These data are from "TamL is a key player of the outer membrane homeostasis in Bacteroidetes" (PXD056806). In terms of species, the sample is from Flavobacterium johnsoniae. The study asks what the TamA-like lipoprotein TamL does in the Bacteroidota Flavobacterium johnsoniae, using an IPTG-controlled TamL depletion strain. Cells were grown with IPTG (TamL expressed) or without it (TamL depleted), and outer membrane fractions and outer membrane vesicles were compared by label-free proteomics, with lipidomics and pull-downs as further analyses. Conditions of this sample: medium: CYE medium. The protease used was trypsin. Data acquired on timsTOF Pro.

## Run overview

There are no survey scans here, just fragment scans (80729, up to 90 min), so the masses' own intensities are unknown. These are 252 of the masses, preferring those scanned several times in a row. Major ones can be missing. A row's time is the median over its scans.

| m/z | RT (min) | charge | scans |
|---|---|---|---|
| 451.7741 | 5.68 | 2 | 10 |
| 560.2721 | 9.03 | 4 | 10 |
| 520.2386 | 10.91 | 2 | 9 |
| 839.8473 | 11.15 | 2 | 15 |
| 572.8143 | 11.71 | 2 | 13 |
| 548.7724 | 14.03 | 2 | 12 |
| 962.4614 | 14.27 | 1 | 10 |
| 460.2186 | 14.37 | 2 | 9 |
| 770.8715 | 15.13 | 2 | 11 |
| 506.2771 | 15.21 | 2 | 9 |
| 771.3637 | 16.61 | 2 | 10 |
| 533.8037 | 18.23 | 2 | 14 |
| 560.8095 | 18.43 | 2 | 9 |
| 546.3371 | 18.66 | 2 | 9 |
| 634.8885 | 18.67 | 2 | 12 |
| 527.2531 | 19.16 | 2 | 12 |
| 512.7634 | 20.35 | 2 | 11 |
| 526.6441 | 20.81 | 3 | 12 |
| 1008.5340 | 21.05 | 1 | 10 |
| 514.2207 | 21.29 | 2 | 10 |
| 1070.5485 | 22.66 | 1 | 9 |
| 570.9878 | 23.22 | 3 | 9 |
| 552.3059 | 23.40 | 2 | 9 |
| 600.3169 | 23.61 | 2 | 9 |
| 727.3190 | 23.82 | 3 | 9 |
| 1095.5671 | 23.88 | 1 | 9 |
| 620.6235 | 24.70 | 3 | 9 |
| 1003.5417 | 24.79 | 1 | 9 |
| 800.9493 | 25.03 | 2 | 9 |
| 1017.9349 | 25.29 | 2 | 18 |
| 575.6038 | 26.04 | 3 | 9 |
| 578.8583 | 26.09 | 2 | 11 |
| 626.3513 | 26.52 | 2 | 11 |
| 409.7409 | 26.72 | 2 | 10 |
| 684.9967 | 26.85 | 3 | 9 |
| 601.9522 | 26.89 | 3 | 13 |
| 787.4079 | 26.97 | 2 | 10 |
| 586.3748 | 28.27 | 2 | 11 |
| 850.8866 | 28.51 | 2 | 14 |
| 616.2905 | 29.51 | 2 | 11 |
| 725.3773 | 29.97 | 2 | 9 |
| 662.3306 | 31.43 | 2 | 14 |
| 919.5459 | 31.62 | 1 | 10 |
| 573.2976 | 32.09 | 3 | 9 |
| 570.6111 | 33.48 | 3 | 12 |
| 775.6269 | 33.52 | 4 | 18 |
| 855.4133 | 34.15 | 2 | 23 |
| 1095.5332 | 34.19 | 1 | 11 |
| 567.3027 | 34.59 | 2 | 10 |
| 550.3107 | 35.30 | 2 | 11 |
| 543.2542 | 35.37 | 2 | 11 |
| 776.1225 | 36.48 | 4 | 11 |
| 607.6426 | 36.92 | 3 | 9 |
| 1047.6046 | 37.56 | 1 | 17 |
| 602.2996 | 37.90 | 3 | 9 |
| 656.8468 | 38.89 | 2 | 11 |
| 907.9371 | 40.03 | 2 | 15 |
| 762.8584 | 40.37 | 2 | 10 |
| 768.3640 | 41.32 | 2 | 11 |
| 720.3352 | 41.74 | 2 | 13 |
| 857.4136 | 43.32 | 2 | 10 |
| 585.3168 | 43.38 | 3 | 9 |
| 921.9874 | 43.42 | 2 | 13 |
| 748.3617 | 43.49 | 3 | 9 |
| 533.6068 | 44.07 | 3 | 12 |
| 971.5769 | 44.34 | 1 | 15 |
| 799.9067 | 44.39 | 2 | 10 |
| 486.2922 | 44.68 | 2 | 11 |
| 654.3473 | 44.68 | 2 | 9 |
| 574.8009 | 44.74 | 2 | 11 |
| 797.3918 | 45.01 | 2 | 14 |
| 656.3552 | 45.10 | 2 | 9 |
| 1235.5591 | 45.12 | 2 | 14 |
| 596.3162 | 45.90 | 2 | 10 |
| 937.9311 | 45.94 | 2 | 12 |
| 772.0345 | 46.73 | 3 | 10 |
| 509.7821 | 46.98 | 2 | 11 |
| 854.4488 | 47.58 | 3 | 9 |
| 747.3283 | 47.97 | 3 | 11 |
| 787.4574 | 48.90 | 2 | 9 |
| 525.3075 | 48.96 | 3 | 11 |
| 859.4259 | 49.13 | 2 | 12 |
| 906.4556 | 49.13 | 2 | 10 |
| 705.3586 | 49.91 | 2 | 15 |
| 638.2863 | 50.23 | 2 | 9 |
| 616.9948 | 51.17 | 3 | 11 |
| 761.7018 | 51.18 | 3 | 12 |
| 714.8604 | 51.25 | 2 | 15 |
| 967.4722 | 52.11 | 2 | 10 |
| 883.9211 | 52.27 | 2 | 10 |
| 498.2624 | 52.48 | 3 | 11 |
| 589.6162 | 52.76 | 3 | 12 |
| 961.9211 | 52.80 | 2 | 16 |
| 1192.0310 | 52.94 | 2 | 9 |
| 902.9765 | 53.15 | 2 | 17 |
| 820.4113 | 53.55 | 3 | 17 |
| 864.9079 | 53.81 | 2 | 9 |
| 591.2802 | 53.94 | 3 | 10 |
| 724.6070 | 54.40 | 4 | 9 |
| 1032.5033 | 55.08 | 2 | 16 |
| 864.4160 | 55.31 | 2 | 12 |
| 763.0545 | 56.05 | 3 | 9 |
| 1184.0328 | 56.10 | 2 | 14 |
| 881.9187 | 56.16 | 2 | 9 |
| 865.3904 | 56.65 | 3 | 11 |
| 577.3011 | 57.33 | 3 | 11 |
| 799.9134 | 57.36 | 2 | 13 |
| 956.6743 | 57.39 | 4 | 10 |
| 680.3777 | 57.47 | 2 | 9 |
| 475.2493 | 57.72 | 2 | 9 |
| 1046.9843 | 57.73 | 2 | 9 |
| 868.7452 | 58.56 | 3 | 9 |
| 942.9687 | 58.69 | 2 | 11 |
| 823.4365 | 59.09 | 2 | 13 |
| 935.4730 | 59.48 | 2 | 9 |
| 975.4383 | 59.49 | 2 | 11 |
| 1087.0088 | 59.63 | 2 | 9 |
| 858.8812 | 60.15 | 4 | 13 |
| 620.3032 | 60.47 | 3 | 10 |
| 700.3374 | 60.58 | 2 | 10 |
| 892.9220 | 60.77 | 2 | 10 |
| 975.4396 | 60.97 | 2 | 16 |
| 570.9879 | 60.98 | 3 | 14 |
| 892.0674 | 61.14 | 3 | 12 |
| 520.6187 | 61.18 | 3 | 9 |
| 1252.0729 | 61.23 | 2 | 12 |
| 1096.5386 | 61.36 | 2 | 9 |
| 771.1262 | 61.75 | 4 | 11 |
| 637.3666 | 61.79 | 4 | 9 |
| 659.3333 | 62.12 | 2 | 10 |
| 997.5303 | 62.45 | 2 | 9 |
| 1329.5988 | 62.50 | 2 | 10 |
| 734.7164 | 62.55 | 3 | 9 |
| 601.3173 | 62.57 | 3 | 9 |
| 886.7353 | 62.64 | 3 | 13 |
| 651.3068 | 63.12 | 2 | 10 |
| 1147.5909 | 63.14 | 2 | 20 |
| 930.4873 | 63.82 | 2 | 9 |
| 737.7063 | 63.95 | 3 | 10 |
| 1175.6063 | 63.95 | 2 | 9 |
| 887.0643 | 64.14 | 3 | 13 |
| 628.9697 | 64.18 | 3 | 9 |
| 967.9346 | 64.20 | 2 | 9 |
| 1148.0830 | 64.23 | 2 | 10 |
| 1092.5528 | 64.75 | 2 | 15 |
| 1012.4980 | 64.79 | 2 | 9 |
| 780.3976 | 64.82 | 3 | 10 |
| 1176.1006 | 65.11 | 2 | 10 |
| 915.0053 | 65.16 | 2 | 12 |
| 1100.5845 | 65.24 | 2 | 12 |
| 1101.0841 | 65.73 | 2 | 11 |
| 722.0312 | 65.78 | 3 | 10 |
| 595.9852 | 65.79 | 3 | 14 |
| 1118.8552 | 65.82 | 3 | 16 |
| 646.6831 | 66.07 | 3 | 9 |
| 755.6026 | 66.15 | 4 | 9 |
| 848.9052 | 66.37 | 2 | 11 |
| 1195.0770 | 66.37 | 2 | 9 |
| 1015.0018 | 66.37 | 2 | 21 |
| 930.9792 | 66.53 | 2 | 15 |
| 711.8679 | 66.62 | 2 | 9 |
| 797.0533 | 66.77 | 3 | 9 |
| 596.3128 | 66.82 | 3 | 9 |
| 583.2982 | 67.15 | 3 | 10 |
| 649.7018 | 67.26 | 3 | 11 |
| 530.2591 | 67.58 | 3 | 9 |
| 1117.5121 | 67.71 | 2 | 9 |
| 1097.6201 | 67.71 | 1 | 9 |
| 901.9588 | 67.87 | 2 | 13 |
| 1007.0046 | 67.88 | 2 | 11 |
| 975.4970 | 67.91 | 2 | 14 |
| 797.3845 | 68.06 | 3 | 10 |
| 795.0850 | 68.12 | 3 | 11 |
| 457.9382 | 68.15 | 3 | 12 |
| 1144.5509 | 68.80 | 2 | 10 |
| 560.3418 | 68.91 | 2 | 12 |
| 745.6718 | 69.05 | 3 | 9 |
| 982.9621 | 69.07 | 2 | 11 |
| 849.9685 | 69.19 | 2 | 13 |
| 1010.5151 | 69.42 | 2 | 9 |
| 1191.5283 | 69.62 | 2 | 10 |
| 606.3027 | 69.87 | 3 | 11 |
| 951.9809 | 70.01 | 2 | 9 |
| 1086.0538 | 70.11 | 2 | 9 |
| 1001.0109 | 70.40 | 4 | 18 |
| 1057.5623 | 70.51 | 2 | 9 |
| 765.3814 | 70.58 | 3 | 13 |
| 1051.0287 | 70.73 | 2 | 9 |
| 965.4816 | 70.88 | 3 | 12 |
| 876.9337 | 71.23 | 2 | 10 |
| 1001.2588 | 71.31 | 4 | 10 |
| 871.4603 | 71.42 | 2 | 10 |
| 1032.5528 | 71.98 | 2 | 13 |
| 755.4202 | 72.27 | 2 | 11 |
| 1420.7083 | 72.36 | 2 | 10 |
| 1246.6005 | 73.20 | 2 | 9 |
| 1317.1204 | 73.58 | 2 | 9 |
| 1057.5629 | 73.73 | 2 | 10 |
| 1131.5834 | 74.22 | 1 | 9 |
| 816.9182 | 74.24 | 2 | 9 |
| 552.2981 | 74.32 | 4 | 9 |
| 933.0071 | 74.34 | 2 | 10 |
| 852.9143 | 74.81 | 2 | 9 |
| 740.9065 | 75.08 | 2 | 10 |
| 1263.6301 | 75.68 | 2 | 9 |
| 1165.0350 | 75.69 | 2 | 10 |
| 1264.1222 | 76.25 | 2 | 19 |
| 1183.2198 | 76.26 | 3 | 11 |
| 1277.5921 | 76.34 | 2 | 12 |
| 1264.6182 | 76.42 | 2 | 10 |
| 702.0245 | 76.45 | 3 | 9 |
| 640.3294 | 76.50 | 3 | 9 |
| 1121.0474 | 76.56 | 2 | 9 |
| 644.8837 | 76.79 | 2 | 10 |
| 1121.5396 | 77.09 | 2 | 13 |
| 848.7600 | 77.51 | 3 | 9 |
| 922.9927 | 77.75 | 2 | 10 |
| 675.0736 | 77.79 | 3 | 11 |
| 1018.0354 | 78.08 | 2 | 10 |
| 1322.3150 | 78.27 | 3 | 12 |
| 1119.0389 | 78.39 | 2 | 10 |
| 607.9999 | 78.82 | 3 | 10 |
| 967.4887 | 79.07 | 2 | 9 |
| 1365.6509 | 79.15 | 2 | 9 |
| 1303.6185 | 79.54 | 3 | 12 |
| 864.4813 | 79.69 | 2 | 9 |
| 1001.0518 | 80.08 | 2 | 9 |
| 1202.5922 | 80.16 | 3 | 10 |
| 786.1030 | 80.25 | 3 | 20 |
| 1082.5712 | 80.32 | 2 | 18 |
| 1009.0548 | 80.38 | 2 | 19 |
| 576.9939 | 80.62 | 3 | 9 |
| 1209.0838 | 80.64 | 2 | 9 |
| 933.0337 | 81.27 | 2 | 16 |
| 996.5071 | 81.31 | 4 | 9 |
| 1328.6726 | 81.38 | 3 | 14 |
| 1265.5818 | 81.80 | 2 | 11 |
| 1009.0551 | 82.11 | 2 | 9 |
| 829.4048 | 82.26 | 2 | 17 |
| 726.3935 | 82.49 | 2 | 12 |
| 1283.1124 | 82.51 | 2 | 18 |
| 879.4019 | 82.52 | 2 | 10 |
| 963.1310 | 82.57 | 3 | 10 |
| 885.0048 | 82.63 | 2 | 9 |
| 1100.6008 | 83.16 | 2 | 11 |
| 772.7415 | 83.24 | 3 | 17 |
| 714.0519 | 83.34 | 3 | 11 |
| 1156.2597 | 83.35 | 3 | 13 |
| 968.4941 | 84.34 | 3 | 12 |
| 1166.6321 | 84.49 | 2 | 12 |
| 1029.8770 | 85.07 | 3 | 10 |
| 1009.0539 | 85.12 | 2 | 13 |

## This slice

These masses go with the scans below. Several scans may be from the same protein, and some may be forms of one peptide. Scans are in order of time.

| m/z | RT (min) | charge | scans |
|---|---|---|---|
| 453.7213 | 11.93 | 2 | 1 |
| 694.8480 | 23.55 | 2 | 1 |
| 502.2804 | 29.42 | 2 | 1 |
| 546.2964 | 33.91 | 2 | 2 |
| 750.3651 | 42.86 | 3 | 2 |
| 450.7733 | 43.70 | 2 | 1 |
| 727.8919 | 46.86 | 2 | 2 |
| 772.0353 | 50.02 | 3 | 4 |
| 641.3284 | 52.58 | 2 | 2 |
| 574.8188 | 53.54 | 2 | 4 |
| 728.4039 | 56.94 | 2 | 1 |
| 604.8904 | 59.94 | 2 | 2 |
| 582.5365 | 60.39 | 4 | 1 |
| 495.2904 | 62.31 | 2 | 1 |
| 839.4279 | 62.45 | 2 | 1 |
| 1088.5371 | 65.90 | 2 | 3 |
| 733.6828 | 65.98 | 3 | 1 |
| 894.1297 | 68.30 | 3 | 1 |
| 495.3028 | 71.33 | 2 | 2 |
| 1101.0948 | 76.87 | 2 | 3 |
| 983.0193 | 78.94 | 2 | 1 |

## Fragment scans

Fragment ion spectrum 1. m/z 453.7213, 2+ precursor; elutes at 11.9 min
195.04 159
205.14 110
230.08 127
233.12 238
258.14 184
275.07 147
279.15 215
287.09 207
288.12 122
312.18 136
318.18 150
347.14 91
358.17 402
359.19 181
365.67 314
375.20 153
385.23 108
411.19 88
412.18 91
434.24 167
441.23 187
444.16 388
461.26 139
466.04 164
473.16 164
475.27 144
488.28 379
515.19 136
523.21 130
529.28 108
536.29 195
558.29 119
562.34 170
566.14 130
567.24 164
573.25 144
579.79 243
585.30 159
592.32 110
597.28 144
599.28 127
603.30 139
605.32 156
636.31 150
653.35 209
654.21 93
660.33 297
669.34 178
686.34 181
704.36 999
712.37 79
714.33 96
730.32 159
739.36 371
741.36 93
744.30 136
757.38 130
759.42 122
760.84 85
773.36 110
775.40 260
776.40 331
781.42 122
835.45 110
Putative peptide: MATDLGNGK - 0.99
From: Translocation and assembly module TamB C-terminal domain-containing protein (Fjoh_4592, A5FB26)
Annotated peaks: y3 318.18, y4 375.20, y5 488.28, y6 603.30, y7 704.36, y8 775.40, y4-NH3 358.17, y6-H2O 585.30, y7-H2O 686.34, y8-H2O 757.38

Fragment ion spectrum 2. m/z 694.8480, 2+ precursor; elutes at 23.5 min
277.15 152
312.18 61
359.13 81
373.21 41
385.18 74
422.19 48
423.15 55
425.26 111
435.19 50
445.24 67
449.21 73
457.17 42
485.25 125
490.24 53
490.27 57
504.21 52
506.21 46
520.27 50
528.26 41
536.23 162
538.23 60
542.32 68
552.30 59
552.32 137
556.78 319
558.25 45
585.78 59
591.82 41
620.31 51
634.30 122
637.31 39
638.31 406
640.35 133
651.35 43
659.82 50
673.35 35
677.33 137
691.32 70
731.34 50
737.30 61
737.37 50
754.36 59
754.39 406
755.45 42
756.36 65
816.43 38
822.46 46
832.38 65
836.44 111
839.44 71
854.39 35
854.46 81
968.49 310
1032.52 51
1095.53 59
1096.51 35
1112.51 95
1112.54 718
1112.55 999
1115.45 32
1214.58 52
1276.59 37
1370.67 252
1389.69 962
Putative peptide: LYGSDVNTNIHR - 0.99
From: Translocation and assembly module TamB C-terminal domain-containing protein (Fjoh_4592, A5FB26)
Annotated peaks: y2 312.18, y3 425.26, y5 640.35, y6 754.39, y8 968.49, y9++ 528.26, y10 1112.54, y10++ 556.78, y11++ 638.31, b2 277.15, b5 536.23, b11 1214.58, y6-NH3 737.37, y7-NH3 836.44, y10-NH3 1095.53, b7-H2O 731.34, b8-H2O 832.38, internal YGSD 423.15

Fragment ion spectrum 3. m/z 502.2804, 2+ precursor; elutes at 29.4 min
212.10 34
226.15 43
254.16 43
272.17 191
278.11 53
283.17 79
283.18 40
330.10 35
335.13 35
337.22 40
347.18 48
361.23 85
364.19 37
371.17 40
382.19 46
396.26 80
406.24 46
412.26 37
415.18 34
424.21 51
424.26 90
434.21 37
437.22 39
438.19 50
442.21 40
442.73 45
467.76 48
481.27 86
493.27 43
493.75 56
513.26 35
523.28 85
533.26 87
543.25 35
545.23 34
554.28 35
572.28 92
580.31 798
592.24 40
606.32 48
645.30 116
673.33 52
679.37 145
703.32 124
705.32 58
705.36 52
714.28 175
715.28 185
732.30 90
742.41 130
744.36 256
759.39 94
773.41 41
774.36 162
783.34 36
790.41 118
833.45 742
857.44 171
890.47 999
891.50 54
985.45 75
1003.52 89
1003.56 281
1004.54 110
Putative peptide: LGAT[-18.0106]VGYNVK - 0.85; else none of these - 0.15
From: DUF3575 domain-containing protein (Fjoh_3440, A5FEB5)
Annotated peaks: y4 523.28, y5 580.31, y6 679.37, y8 833.45, y9 890.47, b5 424.26, b6 481.27, b9 857.44, y9-NH3++ 437.22, b5-H2O 406.24, a5 396.26, p-H2O++ 493.27, p 1003.56, internal GAT[-18.0106] 212.10, internal YN 278.11, internal GYN 335.13

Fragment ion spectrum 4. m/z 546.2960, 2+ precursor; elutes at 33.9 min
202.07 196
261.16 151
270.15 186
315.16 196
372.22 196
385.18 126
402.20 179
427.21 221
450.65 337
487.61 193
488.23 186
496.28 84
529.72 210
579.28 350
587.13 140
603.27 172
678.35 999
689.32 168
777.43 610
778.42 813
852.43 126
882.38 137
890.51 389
Putative peptide: SNIVVNGNFK - 0.90
From: Translocation and assembly module TamB C-terminal domain-containing protein (Fjoh_4592, A5FB26)
Annotated peaks: y5 579.28, y6 678.35, y7 777.43, y8 890.51, b3 315.16, b5-NH3 496.28, internal VNGN 385.18

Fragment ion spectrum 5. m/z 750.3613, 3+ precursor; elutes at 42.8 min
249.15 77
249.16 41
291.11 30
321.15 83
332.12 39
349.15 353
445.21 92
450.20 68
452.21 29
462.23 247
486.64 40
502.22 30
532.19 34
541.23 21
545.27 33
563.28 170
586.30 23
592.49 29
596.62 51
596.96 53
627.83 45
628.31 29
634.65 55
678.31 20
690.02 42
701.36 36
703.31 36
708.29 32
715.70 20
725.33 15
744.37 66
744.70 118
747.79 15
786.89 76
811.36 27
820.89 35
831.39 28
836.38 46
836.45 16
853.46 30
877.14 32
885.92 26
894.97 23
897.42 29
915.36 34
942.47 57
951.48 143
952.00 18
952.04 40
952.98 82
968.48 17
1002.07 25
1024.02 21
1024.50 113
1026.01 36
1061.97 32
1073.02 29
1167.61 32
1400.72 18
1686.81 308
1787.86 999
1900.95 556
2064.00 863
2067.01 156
Putative peptide: NAYITN[+0.9840]GNFSVVDENKHTPK - 0.60; else NAYITNGN[+0.9840]FSVVDENKHTPK - 0.10; else none of these - 0.30
From: Translocation and assembly module TamB C-terminal domain-containing protein (Fjoh_4592, A5FB26), if the peptide is right
Annotated peaks under the best match: y7 853.46, y8 968.48, y12 1400.72, y15 1686.81, y16 1787.86, y17 1900.95, y18 2064.00, b3 349.15, b4 462.23, b5 563.28, b6 678.31, y16-NH3++ 885.92, y17-NH3++ 942.47, b3-NH3 332.12, b4-NH3 445.21, b5-H2O 545.27, a3 321.15, p-H2O+++ 744.37, p-NH3+++ 744.70

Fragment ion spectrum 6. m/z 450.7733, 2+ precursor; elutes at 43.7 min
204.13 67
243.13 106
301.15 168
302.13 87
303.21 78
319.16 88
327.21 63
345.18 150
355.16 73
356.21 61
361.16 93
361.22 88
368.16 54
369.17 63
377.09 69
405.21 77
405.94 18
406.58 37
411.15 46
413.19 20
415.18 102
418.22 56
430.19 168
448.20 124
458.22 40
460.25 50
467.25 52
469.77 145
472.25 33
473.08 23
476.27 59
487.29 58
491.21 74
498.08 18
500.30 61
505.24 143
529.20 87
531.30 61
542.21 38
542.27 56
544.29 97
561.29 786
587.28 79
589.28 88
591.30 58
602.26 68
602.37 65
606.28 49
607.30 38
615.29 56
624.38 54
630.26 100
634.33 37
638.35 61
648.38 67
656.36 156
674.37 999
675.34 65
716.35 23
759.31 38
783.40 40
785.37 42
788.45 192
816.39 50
Putative peptide: IIILEDGK - 0.99
From: ABC transporter related (Fjoh_2200, A5FHT7)
Annotated peaks: y2 204.13, y3 319.16, y4 448.20, y5 561.29, y6 674.37, y3-NH3 302.13, y4-H2O 430.19, y6-H2O 656.36

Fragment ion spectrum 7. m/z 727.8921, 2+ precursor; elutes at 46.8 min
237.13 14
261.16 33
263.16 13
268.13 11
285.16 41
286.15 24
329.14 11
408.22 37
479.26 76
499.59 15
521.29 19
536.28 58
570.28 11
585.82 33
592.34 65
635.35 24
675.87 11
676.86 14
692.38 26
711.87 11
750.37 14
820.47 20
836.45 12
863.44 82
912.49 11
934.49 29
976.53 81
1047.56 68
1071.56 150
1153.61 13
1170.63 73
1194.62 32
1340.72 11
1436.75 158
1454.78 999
Putative peptide: NAVVHDNIIAFNK - 0.99
From: ABC transporter related (Fjoh_2200, A5FHT7)
Annotated peaks: y2 261.16, y3 408.22, y4 479.26, y5 592.34, y8 934.49, y9 1071.56, y9++ 536.28, y10 1170.63, y10++ 585.82, y11++ 635.35, y12 1340.72, b3 285.16, b5 521.29, b8 863.44, b9 976.53, b10 1047.56, b11 1194.62, y10-NH3 1153.61, b3-NH3 268.13, p 1454.78

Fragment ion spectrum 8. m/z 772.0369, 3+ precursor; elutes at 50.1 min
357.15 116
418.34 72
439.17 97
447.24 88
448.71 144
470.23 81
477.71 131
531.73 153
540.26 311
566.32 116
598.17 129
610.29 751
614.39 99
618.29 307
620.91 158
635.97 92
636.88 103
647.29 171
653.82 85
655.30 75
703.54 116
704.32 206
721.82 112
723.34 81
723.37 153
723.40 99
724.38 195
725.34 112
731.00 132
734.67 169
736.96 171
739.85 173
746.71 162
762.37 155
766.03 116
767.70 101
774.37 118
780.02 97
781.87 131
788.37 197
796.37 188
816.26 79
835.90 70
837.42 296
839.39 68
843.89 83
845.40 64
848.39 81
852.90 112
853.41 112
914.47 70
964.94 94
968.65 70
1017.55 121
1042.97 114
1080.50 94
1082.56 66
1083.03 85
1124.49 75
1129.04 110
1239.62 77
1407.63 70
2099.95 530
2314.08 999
Putative peptide: no confident match

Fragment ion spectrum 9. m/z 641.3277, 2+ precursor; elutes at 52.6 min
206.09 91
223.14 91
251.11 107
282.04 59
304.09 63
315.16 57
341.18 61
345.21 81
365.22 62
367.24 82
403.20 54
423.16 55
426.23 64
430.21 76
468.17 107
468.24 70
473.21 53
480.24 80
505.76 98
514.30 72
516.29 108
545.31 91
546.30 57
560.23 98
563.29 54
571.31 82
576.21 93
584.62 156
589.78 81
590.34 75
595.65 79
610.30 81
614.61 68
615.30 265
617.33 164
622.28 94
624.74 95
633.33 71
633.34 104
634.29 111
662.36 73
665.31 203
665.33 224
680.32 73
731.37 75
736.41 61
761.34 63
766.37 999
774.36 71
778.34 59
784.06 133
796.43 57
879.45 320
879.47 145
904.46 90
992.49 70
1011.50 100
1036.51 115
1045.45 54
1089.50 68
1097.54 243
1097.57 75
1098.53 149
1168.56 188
Putative peptide: LASMITGQFEGK - 0.99
From: Peptidase S41, subfamily S41A unassigned peptidases (Fjoh_0093, A5FNT1)
Annotated peaks: y4 480.24, y6 665.33, y7 766.37, y8 879.45, y9++ 505.76, y10 1097.54, y11 1168.56, b4 403.20, b5 516.29, b6 617.33, y3-H2O 315.16, y9-H2O 992.49

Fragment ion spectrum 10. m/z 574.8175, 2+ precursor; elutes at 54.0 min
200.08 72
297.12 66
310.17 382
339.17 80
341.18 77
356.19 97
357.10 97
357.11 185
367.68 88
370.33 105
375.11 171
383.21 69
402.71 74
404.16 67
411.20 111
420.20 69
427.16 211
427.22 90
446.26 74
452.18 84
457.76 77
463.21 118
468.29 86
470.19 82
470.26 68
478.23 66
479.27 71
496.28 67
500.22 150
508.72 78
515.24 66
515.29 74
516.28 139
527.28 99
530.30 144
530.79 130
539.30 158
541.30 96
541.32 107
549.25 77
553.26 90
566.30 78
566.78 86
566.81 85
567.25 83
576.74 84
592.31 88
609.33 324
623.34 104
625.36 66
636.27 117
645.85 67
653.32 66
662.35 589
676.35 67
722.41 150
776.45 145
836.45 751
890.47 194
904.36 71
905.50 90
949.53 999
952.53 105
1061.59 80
Putative peptide: AQLNLEAVYK - 0.99
From: Translocation and assembly module TamB C-terminal domain-containing protein (Fjoh_4592, A5FB26)
Annotated peaks: y2 310.17, y5 609.33, y6 722.41, y7 836.45, y8 949.53, y9++ 539.30, b4 427.22, y9-H2O++ 530.30, y9-NH3++ 530.79, p-NH3++ 566.30, internal QLN 356.19

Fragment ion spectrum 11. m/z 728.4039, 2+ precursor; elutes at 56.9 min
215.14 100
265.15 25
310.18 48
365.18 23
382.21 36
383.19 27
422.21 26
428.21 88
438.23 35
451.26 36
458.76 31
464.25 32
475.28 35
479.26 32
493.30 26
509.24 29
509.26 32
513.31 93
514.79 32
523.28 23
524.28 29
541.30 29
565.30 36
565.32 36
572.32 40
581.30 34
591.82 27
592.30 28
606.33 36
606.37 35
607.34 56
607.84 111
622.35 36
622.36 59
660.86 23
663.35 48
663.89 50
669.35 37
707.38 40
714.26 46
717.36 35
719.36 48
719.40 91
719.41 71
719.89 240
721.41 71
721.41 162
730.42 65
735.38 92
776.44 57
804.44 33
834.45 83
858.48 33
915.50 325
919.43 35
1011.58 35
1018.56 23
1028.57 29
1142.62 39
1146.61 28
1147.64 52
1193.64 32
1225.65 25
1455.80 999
Putative peptide: none found

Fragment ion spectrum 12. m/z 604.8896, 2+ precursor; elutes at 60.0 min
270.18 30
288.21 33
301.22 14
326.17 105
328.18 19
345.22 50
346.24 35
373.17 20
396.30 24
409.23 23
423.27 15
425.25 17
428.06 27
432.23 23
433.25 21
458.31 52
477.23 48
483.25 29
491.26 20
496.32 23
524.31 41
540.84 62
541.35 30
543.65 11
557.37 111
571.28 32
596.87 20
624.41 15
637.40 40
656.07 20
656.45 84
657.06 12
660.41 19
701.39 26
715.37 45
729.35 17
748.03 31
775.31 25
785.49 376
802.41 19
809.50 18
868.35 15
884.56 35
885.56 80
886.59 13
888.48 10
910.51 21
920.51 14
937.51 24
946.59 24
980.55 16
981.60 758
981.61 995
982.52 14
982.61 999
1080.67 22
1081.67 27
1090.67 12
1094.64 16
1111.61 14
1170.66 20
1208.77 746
Putative peptide: KVPVEVVIGLR - 0.99
From: Translocation and assembly module TamB C-terminal domain-containing protein (Fjoh_4592, A5FB26)
Annotated peaks: y2 288.21, y3 345.22, y4 458.31, y5 557.37, y6 656.45, y7 785.49, y8 884.56, y9 981.61, y10 1080.67, y10++ 540.84, p 1208.77, internal VIG 270.18, internal PVE 326.17, internal PVEVV 524.31, y9 iso1 982.61, y10 iso1 1081.67

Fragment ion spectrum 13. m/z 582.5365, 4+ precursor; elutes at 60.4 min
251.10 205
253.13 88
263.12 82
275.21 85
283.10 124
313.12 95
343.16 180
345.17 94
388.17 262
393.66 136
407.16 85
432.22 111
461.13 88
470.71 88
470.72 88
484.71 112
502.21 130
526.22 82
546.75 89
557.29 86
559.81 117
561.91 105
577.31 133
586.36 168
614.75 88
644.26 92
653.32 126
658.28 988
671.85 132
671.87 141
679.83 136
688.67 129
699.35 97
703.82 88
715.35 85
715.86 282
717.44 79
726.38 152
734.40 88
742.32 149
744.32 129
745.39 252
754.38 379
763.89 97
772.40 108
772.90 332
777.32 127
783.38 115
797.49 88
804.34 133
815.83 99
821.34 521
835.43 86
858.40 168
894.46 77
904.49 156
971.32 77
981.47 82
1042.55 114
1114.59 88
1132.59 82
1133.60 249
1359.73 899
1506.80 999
Putative peptide: GGDKGQDYFNLDLYHTIDKK - 0.90
From: Translocation and assembly module TamB C-terminal domain-containing protein (Fjoh_4592, A5FB26)
Annotated peaks: y2 275.21, y7 904.49, y9 1132.59, y11 1359.73, y12 1506.80, y13++ 835.43, y13+++ 557.29, b7 658.28, b8 821.34, b9++ 484.71, y5-H2O 586.36, y9-H2O 1114.59, y11-NH3++ 671.85, y12-NH3++ 745.39, b6-NH3 526.22, b6-H2O++ 263.12, b13-NH3++ 703.82, internal NLD 343.16, internal QDY 407.16

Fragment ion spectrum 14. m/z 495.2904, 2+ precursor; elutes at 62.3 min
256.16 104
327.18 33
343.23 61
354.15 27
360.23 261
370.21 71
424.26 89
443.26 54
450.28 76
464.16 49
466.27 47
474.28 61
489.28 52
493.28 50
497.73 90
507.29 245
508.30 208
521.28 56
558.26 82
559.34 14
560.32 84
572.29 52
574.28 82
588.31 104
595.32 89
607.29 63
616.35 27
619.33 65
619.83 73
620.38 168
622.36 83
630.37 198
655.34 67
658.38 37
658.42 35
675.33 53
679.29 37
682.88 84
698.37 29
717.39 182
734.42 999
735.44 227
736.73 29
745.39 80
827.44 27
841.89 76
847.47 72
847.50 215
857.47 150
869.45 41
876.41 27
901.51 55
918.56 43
Putative peptide: AAINIFGGVK - 0.99
From: Translocation and assembly module TamB C-terminal domain-containing protein (Fjoh_4592, A5FB26)
Annotated peaks: y4 360.23, y5 507.29, y6 620.38, y7 734.42, y8 847.50, y8++ 424.26, y9 918.56, b3 256.16, b4 370.21, b6 630.37, y7-NH3 717.39, y9-NH3 901.51, b5-NH3 466.27

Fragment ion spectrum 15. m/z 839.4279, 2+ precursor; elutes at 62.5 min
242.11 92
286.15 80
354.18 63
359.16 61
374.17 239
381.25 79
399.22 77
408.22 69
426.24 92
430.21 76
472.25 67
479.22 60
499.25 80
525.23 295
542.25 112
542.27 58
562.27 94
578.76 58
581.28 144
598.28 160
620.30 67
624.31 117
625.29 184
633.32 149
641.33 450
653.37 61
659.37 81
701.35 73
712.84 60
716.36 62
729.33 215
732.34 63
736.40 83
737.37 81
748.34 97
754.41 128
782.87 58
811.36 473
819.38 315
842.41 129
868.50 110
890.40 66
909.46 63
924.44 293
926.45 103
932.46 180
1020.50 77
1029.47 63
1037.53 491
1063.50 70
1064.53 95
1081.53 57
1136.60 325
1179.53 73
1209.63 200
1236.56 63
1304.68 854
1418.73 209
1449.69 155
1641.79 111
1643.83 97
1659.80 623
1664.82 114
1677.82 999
Putative peptide: TSANPAVLLDNSSFNK - 0.90
From: Translocation and assembly module TamB C-terminal domain-containing protein (Fjoh_4592, A5FB26)
Annotated peaks: y3 408.22, y7 811.36, y8 924.44, y9 1037.53, y10 1136.60, y12 1304.68, y13 1418.73, b4 374.17, b6 542.25, b7 641.33, b8 754.41, y9-NH3 1020.50, y13-NH3++ 701.35, b3-H2O 242.11, b6-NH3 525.23, b8-H2O 736.40, internal ANPA 354.18, internal PAVL 381.25

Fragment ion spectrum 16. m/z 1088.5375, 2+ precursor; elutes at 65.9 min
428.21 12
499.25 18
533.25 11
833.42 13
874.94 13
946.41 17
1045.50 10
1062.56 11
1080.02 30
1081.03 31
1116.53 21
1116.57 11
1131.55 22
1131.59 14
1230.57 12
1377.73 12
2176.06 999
Putative peptide: LGQEADGQFVANISSQINER - 0.45; else IGQEADGQFVANISSQINER - 0.45
From: Translocation and assembly module TamB C-terminal domain-containing protein (Fjoh_4592, A5FB26)
Annotated peaks under the best match: y7 833.42, y10 1131.59, y12 1377.73, y16++ 874.94, b4 428.21, b5 499.25, b9 946.41, b10 1045.50, b11 1116.53, b12 1230.57, p-NH3++ 1080.02, p 2176.06

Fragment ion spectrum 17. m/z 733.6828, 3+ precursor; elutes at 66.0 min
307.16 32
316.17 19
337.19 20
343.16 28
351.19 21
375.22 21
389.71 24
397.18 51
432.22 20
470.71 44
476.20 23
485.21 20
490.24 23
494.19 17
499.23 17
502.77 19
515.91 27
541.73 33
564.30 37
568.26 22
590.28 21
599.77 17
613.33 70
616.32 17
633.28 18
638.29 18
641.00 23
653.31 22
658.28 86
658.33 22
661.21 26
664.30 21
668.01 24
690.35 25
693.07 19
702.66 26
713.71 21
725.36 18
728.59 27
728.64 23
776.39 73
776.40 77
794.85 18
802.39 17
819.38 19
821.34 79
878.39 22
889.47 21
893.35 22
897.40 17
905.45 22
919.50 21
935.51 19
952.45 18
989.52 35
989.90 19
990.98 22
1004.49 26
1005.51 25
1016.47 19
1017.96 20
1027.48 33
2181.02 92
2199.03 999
Relative to scan 13, the neutral mass is about 128.09 Da lighter. Recurring here: that scan's b7 and b8. Shifted by that mass: that scan's y7 to 776.39 (y6 here), y9 to 1004.49 (y8 here).
Putative peptide: GGDKGQDYFNLDLYHTIDK - 0.99
From: Translocation and assembly module TamB C-terminal domain-containing protein (Fjoh_4592, A5FB26)
Annotated peaks: y3 375.22, y5 613.33, y5++ 307.16, y6 776.39, y7 889.47, y8 1004.49, y10++ 616.32, b7 658.28, b8 821.34, b10++ 541.73, b5-H2O 397.18, b9-NH3++ 476.20, b18-H2O++ 1017.96, p 2199.03

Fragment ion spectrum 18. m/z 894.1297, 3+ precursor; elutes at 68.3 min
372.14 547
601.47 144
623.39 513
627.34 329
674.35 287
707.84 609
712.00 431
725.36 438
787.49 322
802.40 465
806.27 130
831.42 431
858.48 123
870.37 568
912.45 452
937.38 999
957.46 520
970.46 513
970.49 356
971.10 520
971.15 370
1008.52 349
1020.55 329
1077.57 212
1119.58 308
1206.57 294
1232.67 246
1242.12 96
Putative peptide: IIQQGSHNQLINQEGYYASLYLK - 0.90
From: ABC transporter related (Fjoh_2200, A5FHT7)
Annotated peaks: y5 623.39, y8 1020.55, y9 1077.57, b6 627.34, b10 1119.58, b11 1232.67, b14++ 802.40, b16++ 912.45

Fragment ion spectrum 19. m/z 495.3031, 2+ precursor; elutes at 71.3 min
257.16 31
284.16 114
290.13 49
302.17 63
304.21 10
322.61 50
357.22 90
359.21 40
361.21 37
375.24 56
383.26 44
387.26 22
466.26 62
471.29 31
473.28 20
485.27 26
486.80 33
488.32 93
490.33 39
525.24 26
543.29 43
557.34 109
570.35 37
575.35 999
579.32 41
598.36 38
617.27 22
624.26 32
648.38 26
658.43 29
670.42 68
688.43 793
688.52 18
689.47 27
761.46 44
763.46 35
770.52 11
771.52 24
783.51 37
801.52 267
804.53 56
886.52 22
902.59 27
Putative peptide: STILSLISR - 0.99
From: ABC transporter related (Fjoh_2200, A5FHT7)
Annotated peaks: y3 375.24, y4 488.32, y5 575.35, y6 688.43, y7 801.52, b3 302.17, y3-H2O 357.22, y4-NH3 471.29, y5-H2O 557.34, y6-H2O 670.42, y7-H2O 783.51, b3-H2O 284.16

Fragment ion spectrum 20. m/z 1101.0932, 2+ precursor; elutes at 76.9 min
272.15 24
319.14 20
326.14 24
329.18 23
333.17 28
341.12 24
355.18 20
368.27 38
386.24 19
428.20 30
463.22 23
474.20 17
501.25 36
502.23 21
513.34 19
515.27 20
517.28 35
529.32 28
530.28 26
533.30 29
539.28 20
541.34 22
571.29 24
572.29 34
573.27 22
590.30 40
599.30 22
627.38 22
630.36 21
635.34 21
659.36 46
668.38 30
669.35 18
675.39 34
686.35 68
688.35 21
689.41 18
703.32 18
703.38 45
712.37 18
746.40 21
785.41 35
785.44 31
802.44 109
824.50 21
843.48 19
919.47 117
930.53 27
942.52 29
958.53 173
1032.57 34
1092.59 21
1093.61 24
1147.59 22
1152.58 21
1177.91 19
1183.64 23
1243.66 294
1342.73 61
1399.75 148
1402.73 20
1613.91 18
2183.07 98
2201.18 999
Putative peptide: FNGVTALVGVPNIGVETSIGEK - 0.90
From: DUF3575 domain-containing protein (Fjoh_3440, A5FEB5)
Annotated peaks: y3 333.17, y5 533.30, y9 919.47, y10 1032.57, y12 1243.66, y13 1342.73, y14 1399.75, b3 319.14, b6 590.30, b7 703.38, b8 802.44, b10 958.53, y5-H2O 515.27, b5-H2O 501.25, b5-NH3 502.23, b6-H2O 572.29, b6-NH3 573.27, b7-NH3 686.35, b8-NH3 785.41, b12-NH3 1152.58, a7 675.39, p-NH3++ 1092.59, p 2201.18

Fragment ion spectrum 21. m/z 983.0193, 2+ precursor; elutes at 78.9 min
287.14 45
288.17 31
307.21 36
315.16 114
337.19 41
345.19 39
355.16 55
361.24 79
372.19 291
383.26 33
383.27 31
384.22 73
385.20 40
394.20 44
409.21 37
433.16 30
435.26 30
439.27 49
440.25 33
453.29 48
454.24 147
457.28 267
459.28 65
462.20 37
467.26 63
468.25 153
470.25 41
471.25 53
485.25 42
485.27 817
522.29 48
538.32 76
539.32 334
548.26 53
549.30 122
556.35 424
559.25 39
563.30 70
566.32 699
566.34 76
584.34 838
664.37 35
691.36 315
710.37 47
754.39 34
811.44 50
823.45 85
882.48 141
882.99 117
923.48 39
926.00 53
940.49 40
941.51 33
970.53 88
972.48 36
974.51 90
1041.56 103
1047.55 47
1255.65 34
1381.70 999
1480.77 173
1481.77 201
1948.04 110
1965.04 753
Putative peptide: NSIGIVPQDAFLFSDTIK - 0.99
From: ABC transporter related (Fjoh_2200, A5FHT7)
Annotated peaks: y3 361.24, y5 563.30, y6 710.37, y7 823.45, y8 970.53, y9 1041.56, y12 1381.70, y12++ 691.36, y13 1480.77, y16++ 882.48, y17++ 926.00, b3 315.16, b4 372.19, b5 485.27, b6 584.34, b4-NH3 355.16, b5-H2O 467.26, b5-NH3 468.25, b7-NH3 664.37, a5 457.28, a6 556.35, p-NH3++ 974.51, p 1965.04, internal IGIV 383.27, internal PQDAF 559.25, y13 iso1 1481.77

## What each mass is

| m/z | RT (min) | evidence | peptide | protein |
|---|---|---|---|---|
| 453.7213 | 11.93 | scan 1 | MATDLGNGK | Translocation and assembly module TamB C-terminal domain-containing protein (A5FB26) |
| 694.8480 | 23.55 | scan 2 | LYGSDVNTNIHR | Translocation and assembly module TamB C-terminal domain-containing protein (A5FB26) |
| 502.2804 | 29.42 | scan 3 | LGAT[-18.0106]VGYNVK | DUF3575 domain-containing protein (A5FEB5) |
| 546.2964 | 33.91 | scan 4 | SNIVVNGNFK | Translocation and assembly module TamB C-terminal domain-containing protein (A5FB26) |
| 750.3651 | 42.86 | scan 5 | NAYITN[+0.9840]GNFSVVDENKHTPK (uncertain) | Translocation and assembly module TamB C-terminal domain-containing protein (A5FB26), if the peptide is right |
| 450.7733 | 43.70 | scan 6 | IIILEDGK | ABC transporter related (A5FHT7) |
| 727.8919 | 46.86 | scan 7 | NAVVHDNIIAFNK | ABC transporter related (A5FHT7) |
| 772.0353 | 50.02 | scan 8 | unknown | - |
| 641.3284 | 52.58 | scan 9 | LASMITGQFEGK | Peptidase S41, subfamily S41A unassigned peptidases (A5FNT1) |
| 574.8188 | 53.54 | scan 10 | AQLNLEAVYK | Translocation and assembly module TamB C-terminal domain-containing protein (A5FB26) |
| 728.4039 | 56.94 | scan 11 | unknown | - |
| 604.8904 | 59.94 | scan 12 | KVPVEVVIGLR | Translocation and assembly module TamB C-terminal domain-containing protein (A5FB26) |
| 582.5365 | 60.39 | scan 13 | GGDKGQDYFNLDLYHTIDKK | Translocation and assembly module TamB C-terminal domain-containing protein (A5FB26) |
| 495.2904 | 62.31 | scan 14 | AAINIFGGVK | Translocation and assembly module TamB C-terminal domain-containing protein (A5FB26) |
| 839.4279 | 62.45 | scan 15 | TSANPAVLLDNSSFNK | Translocation and assembly module TamB C-terminal domain-containing protein (A5FB26) |
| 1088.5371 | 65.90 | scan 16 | LGQEADGQFVANISSQINER (I or L uncertain) | Translocation and assembly module TamB C-terminal domain-containing protein (A5FB26) |
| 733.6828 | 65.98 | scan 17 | GGDKGQDYFNLDLYHTIDK | Translocation and assembly module TamB C-terminal domain-containing protein (A5FB26) |
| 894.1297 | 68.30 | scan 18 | IIQQGSHNQLINQEGYYASLYLK | ABC transporter related (A5FHT7) |
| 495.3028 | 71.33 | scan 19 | STILSLISR | ABC transporter related (A5FHT7) |
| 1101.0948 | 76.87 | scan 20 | FNGVTALVGVPNIGVETSIGEK | DUF3575 domain-containing protein (A5FEB5) |
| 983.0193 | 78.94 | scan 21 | NSIGIVPQDAFLFSDTIK | ABC transporter related (A5FHT7) |

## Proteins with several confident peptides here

- Scans 1, 2, 4, 10, 12, 13, 14, 15, 16 and 17: 10 peptides of Translocation and assembly module TamB C-terminal domain-containing protein (Fjoh_4592, A5FB26). These scans cover residues 38-47, 169-180, 370-378, 452-461, 722-741, 1203-1239 and 1334-1353 of its 1494 residues. Scan 5 may belong here too.
- Scans 3 and 20: 2 peptides of DUF3575 domain-containing protein (Fjoh_3440, A5FEB5). These scans cover residues 24-45 and 118-127 of its 184 residues.
- Scans 6, 7, 18, 19 and 21: 5 peptides of ABC transporter related (Fjoh_2200, A5FHT7). These scans cover residues 390-398, 424-441, 462-474 and 554-584 of its 592 residues.